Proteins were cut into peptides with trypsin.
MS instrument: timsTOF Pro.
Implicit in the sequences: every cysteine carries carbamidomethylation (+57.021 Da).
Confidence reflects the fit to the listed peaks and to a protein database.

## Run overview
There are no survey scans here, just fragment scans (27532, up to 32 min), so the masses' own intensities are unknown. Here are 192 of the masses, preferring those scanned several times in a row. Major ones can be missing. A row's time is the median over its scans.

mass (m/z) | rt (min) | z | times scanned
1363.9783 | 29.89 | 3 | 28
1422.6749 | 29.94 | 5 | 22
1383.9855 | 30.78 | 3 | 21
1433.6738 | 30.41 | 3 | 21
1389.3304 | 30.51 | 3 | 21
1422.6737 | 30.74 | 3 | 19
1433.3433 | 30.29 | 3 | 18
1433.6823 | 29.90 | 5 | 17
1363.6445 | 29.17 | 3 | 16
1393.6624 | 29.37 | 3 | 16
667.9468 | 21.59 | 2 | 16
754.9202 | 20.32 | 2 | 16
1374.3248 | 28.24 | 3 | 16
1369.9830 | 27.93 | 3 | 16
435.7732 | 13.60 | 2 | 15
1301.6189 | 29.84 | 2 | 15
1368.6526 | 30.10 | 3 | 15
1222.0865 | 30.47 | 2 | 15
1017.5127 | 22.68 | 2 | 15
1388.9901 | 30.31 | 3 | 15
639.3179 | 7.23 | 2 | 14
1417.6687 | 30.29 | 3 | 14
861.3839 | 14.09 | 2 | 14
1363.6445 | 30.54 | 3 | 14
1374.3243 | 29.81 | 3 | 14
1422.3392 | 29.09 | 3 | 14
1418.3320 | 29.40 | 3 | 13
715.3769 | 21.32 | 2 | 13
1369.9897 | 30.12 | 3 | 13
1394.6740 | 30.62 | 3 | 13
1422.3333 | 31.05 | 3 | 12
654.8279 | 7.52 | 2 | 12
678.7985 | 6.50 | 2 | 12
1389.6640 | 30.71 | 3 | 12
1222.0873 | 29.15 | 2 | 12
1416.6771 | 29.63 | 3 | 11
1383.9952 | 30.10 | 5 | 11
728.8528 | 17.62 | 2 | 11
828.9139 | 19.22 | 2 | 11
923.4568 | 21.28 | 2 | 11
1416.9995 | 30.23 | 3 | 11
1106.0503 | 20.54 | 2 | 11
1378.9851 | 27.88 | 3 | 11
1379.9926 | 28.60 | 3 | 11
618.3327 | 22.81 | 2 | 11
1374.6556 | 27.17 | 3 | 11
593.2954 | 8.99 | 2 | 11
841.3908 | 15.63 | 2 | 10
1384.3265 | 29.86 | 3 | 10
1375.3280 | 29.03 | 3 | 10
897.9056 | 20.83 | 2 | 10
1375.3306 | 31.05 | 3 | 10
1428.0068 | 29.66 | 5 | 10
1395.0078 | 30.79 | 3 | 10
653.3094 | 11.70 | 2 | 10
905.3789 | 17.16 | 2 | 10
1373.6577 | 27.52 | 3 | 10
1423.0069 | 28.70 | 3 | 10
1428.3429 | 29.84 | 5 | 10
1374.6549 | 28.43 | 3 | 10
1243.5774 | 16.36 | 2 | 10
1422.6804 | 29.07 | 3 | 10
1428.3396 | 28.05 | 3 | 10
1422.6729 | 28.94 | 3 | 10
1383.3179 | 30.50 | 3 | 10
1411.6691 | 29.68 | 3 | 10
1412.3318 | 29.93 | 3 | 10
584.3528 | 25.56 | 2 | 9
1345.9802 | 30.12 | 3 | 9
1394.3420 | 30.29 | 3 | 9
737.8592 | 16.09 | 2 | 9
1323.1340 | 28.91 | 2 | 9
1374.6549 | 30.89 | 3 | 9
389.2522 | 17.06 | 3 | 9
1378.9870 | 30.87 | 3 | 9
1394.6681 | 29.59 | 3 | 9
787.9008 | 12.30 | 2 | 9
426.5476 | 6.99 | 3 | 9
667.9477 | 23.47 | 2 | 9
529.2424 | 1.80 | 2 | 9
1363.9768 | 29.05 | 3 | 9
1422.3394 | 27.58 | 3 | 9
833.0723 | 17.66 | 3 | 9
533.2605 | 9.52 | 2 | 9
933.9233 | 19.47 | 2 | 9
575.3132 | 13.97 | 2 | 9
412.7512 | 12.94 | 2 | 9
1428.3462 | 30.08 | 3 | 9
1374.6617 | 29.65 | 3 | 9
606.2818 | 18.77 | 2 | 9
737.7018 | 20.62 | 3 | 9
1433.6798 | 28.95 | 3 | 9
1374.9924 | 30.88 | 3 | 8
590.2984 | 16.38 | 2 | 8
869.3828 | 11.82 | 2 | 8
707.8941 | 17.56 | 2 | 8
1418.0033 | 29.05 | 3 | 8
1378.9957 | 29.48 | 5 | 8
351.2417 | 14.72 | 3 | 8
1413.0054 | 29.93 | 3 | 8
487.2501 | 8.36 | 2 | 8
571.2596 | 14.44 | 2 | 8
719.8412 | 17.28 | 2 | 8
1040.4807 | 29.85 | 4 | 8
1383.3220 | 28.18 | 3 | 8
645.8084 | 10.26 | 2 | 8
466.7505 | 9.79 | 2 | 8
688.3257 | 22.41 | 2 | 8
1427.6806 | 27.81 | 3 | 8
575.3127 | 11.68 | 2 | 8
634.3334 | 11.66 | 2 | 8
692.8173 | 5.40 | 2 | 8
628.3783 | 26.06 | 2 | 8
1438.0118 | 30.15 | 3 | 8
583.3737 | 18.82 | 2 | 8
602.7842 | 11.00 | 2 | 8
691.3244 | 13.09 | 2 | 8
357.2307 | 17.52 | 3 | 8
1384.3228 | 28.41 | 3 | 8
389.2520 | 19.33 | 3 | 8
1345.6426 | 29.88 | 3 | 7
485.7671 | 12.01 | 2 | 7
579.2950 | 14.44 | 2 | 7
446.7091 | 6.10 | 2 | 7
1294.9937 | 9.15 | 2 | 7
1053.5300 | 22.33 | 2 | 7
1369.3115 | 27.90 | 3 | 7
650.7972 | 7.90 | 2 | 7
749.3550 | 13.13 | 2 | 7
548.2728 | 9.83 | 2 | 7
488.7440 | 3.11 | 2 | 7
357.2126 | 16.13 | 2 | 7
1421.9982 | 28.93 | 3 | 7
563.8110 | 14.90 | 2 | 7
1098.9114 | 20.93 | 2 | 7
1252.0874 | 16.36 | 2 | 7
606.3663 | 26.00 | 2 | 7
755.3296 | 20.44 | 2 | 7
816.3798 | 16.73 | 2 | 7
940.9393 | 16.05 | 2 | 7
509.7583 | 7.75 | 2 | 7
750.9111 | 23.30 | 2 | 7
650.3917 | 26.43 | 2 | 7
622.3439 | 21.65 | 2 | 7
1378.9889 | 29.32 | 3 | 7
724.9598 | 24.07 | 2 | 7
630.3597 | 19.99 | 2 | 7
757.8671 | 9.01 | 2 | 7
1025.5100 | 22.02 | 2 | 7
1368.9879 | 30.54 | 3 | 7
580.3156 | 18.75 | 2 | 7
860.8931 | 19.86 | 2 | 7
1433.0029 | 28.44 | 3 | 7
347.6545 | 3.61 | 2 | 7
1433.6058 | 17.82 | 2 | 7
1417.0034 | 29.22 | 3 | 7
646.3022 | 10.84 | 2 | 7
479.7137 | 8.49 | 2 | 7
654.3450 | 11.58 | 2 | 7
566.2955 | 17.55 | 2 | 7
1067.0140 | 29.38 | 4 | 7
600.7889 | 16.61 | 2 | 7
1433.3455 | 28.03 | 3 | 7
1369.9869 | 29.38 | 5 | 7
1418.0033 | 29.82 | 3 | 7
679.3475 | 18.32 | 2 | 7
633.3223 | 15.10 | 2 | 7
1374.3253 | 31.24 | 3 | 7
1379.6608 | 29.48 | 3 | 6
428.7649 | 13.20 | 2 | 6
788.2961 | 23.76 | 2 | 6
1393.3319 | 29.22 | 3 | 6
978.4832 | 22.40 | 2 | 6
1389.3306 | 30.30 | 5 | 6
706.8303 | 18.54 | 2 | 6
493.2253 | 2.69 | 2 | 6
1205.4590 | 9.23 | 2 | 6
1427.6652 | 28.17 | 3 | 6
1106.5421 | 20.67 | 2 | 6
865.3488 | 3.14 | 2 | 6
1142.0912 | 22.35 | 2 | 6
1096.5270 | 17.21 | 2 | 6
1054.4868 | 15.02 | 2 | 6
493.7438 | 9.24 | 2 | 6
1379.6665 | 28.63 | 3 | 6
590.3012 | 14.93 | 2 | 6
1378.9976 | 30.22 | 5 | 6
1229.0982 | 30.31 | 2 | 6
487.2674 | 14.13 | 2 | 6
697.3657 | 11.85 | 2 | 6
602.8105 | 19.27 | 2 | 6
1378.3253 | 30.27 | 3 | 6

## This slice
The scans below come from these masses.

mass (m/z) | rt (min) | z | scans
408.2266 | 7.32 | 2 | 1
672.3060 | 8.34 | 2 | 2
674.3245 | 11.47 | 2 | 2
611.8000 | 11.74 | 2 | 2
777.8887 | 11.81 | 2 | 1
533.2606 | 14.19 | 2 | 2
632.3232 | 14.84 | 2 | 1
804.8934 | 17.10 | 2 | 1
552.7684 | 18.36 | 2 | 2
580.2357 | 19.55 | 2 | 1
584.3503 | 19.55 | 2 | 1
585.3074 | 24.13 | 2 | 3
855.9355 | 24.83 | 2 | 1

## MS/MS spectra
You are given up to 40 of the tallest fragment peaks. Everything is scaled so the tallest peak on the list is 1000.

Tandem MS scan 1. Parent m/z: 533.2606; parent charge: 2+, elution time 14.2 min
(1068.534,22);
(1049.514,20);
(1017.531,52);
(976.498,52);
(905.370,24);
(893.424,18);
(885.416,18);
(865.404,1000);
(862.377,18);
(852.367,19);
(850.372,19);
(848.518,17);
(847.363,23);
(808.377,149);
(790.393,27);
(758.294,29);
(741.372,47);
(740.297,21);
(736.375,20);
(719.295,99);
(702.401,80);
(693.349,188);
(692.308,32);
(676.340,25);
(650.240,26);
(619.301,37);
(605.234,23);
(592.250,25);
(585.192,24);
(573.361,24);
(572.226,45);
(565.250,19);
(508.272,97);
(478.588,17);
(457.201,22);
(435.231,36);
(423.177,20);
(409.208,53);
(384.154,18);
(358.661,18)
Marked peaks:
409.208 → y3 +DFK
508.272 → y4 +V
693.349 → y6 +GQ
808.377 → y7 +D
865.404 → y8 +G
619.301 → y5-17
Putative peptide: SLGDGQVDFK (confidence 0.99)

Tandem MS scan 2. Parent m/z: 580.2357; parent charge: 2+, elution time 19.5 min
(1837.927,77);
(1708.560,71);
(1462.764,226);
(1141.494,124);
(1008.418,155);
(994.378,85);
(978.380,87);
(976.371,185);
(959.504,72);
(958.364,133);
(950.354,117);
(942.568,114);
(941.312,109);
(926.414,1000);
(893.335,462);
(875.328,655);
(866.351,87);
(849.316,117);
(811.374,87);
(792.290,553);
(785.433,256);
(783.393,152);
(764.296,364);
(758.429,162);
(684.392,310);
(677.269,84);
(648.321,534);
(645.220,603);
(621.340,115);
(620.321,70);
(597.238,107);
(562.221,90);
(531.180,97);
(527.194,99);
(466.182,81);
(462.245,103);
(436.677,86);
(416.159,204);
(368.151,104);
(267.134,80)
Marked peaks:
267.134 → y2 +TF
416.159 → b3 +DYH
531.180 → b4 +D
645.220 → b5 +N
792.290 → b6 +F
893.335 → b7 +T
994.378 → b8 +T
875.328 → b7-18
976.371 → b8-18
764.296 → a6
Putative peptide: DYHDNFTTF (confidence 0.99)

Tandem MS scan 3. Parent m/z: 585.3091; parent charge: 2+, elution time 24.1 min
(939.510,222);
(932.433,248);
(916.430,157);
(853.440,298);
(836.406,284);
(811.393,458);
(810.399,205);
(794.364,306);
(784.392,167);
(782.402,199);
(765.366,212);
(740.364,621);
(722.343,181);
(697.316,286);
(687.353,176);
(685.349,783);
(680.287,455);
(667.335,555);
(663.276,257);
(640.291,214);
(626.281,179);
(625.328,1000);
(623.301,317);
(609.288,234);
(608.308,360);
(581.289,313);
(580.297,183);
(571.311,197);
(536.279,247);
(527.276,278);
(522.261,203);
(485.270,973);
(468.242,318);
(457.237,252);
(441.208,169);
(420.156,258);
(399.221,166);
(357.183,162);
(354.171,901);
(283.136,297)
Marked peaks:
485.270 → y5
399.221 → b4
571.311 → b6 +AT
685.349 → b7 +N
782.402 → b8 +P
853.440 → b9 +A
468.242 → y5-17
811.393 → y9-17
667.335 → b7-18
836.406 → b9-17
Putative peptide: DLLGATNPANAL (confidence 0.80)

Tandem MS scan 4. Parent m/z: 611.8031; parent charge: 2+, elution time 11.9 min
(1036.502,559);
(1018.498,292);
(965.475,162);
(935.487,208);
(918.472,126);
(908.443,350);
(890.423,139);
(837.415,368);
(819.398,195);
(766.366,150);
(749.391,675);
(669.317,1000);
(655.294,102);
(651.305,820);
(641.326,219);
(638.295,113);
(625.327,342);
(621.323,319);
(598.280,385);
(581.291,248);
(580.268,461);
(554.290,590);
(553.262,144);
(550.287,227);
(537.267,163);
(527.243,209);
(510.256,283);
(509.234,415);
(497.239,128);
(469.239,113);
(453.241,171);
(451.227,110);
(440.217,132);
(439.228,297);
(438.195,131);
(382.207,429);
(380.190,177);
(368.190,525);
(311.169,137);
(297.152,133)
Marked peaks:
554.290 → y6
625.327 → y7 +A
935.487 → y11
527.243 → b6
598.280 → b7 +A
669.317 → b8 +A
766.366 → b9 +P
908.443 → b11 +AA
1036.502 → b12 +Q
297.152 → y3-18
368.190 → y4-18
537.267 → y6-17
438.195 → b5-18
509.234 → b6-18
580.268 → b7-18
651.305 → b8-18
819.398 → b10-18
1018.498 → b12-18
641.326 → a8
311.169 → internal APAA
382.207 → internal PAAAA
Putative peptide: ESAPAAAAPAAQPA (confidence 0.99)

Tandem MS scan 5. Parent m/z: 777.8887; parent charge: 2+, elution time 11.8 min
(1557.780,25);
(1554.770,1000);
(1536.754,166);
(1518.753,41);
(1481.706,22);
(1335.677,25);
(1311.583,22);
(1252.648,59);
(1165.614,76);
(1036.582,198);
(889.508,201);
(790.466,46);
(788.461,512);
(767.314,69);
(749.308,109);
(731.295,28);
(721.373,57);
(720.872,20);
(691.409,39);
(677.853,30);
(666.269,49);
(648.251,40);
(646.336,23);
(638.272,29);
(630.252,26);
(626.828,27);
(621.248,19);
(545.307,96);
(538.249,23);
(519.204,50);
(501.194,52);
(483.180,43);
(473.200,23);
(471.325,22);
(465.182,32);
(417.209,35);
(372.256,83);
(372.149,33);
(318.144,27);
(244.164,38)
Marked peaks:
244.164 → y2 +PK
372.256 → y3 +K
471.325 → y4 +V
691.409 → y6 +GY
788.461 → y7 +P
889.508 → y8 +T
1036.582 → y9 +F
1165.614 → y10 +E
1252.648 → y11 +S
626.828 → y11(2+)
720.872 → y13(2+) +ST
519.204 → b6
666.269 → b7 +F
767.314 → b8 +T
1335.677 → y12-18
372.149 → b5-18
501.194 → b6-18
749.308 → b8-18
638.272 → a7
1554.770 → precursor
318.144 → internal PGY
417.209 → internal PGYV
545.307 → internal PGYVK
Putative peptide: GGSTSEFTPGYVKPK (confidence 0.99)

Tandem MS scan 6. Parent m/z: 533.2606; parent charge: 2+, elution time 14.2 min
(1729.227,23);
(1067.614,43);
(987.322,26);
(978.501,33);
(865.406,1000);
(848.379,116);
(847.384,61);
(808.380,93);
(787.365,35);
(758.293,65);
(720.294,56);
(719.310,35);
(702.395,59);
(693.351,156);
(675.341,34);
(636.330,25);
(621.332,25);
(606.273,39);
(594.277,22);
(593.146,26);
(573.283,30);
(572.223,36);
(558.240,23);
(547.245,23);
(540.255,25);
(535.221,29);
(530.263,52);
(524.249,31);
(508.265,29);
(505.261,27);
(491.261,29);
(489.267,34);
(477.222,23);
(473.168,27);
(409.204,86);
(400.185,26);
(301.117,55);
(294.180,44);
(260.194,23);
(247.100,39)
The same precursor as scan 1 and at about the same time. The peaks in common include that scan's y3, y6, y7 and y8.
Marked peaks:
294.180 → y2 +FK
409.204 → y3 +D
636.330 → y5 +QV
693.351 → y6 +G
808.380 → y7 +D
865.406 → y8 +G
978.501 → y9 +L
675.341 → y6-18
847.384 → y8-18
848.379 → y8-17
524.249 → precursor-18(2+)
Putative peptide: SLGDGQVDFK (confidence 0.99)

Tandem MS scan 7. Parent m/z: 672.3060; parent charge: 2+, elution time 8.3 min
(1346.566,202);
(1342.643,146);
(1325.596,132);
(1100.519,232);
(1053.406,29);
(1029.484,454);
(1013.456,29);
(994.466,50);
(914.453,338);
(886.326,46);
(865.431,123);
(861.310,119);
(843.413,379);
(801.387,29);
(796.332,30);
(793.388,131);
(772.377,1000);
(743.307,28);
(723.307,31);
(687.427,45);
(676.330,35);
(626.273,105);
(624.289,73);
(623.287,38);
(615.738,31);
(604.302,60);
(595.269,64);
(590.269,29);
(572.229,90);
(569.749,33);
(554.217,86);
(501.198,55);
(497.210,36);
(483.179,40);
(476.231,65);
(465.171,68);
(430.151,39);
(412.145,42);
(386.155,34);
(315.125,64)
Marked peaks:
476.231 → y4
604.302 → y5 +Q
772.377 → y7 +PA
843.413 → y8 +A
914.453 → y9 +A
1029.484 → y10 +D
1100.519 → y11 +A
315.125 → b4
430.151 → b5 +D
501.198 → b6 +A
572.229 → b7 +A
412.145 → b5-18
483.179 → b6-18
554.217 → b7-18
626.273 → internal PAQAEE
Putative peptide: DGAADAAPAQAEEK (confidence 0.99)

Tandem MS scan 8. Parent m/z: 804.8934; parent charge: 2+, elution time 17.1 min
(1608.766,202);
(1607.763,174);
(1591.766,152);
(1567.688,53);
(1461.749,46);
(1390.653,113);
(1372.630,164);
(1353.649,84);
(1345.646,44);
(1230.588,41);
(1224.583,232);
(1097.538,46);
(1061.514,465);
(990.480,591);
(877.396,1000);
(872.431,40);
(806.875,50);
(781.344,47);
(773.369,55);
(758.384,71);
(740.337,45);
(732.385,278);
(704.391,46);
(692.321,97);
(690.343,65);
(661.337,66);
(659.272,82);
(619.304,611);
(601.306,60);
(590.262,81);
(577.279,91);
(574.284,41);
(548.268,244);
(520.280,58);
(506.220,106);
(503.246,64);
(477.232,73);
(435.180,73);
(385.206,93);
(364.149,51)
Marked peaks:
692.321 → y6
877.396 → y8 +AN
990.480 → y9 +I
1061.514 → y10 +A
1224.583 → y11 +Y
385.206 → b4
548.268 → b5 +Y
619.304 → b6 +A
732.385 → b7 +I
1390.653 → b13
1372.630 → b13-18
704.391 → a7
364.149 → internal EYA
477.232 → internal AIEY
Putative peptide: AAIEYAIANDRDSVT (confidence 0.99)

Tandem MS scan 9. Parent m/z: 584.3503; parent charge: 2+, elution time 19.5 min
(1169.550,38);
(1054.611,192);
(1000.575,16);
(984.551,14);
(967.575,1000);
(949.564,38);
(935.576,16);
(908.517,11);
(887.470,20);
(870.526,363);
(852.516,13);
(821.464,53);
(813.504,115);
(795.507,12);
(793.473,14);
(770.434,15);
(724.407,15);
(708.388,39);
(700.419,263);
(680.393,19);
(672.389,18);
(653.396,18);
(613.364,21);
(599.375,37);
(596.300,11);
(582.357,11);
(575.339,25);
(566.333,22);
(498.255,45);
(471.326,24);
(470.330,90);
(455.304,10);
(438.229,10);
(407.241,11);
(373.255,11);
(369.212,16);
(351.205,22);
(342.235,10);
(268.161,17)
Marked peaks:
470.330 → y4
599.375 → y5 +E
700.419 → y6 +T
813.504 → y7 +L
870.526 → y8 +G
967.575 → y9 +P
1054.611 → y10 +S
908.517 → b9
582.357 → y5-17
795.507 → y7-18
852.516 → y8-18
949.564 → y9-18
575.339 → precursor-18(2+)
369.212 → internal PGLT
498.255 → internal PGLTE
Putative peptide: ISPGLTEPLLK (confidence 0.99)

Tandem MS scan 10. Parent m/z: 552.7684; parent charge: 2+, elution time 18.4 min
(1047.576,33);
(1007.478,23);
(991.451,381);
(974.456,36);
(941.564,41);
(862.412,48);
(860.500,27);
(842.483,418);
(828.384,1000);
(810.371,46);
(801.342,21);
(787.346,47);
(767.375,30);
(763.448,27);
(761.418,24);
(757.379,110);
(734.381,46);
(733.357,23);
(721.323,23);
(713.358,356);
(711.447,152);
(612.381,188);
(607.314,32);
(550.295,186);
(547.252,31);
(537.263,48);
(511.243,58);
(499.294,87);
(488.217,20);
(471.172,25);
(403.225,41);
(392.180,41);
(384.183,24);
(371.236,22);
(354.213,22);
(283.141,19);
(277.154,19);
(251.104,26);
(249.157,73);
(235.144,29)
Marked peaks:
403.225 → y3 +VER
550.295 → y4 +F
713.358 → y5 +Y
828.384 → y6 +D
991.451 → y7 +Y
277.154 → b2 +LY
392.180 → b3 +D
810.371 → y6-18
249.157 → a2
Putative peptide: LYDYFVER (confidence 0.99)

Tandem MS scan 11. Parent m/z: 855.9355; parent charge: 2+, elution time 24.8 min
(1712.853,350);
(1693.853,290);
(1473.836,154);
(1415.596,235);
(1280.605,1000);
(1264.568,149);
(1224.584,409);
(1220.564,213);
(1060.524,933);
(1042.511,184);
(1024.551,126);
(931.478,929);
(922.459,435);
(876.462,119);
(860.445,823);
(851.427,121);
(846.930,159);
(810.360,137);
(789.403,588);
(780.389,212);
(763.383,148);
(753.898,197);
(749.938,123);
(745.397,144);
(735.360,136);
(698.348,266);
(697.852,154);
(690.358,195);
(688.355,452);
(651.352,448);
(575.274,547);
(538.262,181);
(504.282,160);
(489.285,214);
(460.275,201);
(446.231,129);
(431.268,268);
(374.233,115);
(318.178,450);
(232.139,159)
Marked peaks:
232.139 → y2 +GR
446.231 → y4 +DV
575.274 → y5 +E
688.355 → y6 +L
789.403 → y7 +T
860.445 → y8 +A
931.478 → y9 +A
1060.524 → y10 +E
1280.605 → y12 +GY
753.898 → y14(2+) +LL
318.178 → b3 +FGL
431.268 → b4 +L
651.352 → b6 +GY
780.389 → b7 +E
851.427 → b8 +A
922.459 → b9 +A
1042.511 → y10-18
846.930 → precursor-18(2+)
Putative peptide: FGLLGYEAATLEDVGR (confidence 0.99)

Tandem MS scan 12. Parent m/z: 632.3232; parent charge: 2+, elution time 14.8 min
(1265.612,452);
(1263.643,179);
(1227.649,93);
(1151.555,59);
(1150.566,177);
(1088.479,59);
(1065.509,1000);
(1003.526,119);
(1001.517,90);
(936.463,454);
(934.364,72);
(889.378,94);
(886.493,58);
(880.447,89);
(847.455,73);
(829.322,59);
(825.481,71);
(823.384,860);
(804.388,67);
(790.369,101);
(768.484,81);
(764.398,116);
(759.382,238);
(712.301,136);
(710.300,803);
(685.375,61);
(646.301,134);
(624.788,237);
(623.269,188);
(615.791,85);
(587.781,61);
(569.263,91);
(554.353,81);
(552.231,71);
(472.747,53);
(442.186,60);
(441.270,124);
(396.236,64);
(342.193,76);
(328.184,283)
Marked peaks:
552.231 → y4
623.269 → y5 +A
710.300 → y6 +S
823.384 → y7 +I
936.463 → y8 +L
1065.509 → y9 +E
328.184 → b3 +VVE
441.270 → b4 +L
554.353 → b5 +I
646.301 → y6-64
759.382 → y7-64
1001.517 → y9-64
1263.643 → precursor
Putative peptide: VVELISAM(+15.99)EEK (confidence 0.99)

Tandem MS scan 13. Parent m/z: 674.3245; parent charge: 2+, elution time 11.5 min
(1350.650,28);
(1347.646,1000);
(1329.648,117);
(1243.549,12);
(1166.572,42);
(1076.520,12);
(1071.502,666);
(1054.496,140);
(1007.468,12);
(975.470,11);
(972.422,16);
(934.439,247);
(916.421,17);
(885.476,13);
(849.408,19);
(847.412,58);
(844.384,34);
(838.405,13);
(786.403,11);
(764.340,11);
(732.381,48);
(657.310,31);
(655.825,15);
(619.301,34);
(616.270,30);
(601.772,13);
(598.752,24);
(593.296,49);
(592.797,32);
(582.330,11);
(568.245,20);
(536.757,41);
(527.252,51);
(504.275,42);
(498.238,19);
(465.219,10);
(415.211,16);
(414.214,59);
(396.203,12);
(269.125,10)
Marked peaks:
504.275 → y4
619.301 → y5 +D
732.381 → y6 +I
847.412 → y7 +D
934.439 → y8 +S
1071.502 → y9 +H
592.797 → y10(2+) +L
414.214 → b3 +YLH
616.270 → b5 +SD
844.384 → b7 +ID
527.252 → y9-18(2+)
1166.572 → y10-18
396.203 → b3-18
1347.646 → precursor
Putative peptide: YLHSDIDTVER (confidence 0.99)

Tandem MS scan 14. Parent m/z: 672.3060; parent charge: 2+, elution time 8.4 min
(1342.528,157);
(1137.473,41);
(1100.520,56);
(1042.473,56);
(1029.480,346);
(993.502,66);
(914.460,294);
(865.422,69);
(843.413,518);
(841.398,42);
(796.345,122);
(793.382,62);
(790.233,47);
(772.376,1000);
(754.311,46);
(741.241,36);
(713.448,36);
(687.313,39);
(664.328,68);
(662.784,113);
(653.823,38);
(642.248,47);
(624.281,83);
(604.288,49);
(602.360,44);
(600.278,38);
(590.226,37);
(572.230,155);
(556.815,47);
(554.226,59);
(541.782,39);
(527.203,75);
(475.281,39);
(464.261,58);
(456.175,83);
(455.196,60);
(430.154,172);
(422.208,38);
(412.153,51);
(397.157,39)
Same precursor as scan 7 and at about the same time. The peaks in common include that scan's b5, b7, y5, y7, y8, y9, y10 and y11.
Marked peaks:
604.288 → y5
772.376 → y7 +PA
843.413 → y8 +A
422.208 → y8(2+)
914.460 → y9 +A
1029.480 → y10 +D
1100.520 → y11 +A
430.154 → b5
572.230 → b7 +AA
554.226 → b7-18
Putative peptide: DGAADAAPAQAEEK (confidence 0.90)

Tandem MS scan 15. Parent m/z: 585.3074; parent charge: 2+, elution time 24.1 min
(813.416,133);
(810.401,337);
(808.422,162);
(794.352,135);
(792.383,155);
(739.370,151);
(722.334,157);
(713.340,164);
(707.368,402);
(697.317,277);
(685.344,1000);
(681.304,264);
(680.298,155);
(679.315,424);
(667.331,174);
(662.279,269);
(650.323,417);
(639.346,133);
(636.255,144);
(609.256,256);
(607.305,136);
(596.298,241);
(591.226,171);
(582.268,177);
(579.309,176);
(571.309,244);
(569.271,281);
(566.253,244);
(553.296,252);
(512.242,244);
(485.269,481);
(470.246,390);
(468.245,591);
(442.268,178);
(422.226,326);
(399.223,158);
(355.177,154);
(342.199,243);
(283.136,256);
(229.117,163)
Marked peaks:
485.269 → y5
229.117 → b2 +DL
342.199 → b3 +L
399.223 → b4 +G
571.309 → b6 +AT
685.344 → b7 +N
468.245 → y5-17
810.401 → y9-18
553.296 → b6-18
667.331 → b7-18
283.136 → internal NPA
Putative peptide: DLLGATNPANAL (confidence 0.80)

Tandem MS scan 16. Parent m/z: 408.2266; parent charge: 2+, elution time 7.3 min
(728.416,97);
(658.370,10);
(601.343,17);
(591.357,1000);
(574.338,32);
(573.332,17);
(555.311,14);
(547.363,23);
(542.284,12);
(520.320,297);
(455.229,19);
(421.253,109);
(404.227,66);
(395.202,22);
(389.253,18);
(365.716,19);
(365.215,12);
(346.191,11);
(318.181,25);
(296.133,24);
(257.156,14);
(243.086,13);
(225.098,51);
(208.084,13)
Marked peaks:
520.320 → y4
591.357 → y5 +A
728.416 → y6 +H
225.098 → b2 +SH
296.133 → b3 +A
574.338 → y5-17
Putative peptide: SHALM(+15.99)LK (confidence 0.75)

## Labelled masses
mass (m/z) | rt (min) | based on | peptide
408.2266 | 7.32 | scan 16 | SHALM(+15.99)LK (uncertain)
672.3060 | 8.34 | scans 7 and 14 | DGAADAAPAQAEEK
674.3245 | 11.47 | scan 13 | YLHSDIDTVER
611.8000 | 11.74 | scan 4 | ESAPAAAAPAAQPA
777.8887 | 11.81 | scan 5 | GGSTSEFTPGYVKPK
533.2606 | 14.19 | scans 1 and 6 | SLGDGQVDFK
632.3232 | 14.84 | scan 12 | VVELISAM(+15.99)EEK
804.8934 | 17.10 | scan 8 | AAIEYAIANDRDSVT
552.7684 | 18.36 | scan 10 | LYDYFVER
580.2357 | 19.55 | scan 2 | DYHDNFTTF
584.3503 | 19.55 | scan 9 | ISPGLTEPLLK
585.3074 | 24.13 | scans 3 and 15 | DLLGATNPANAL (uncertain)
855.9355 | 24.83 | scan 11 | FGLLGYEAATLEDVGR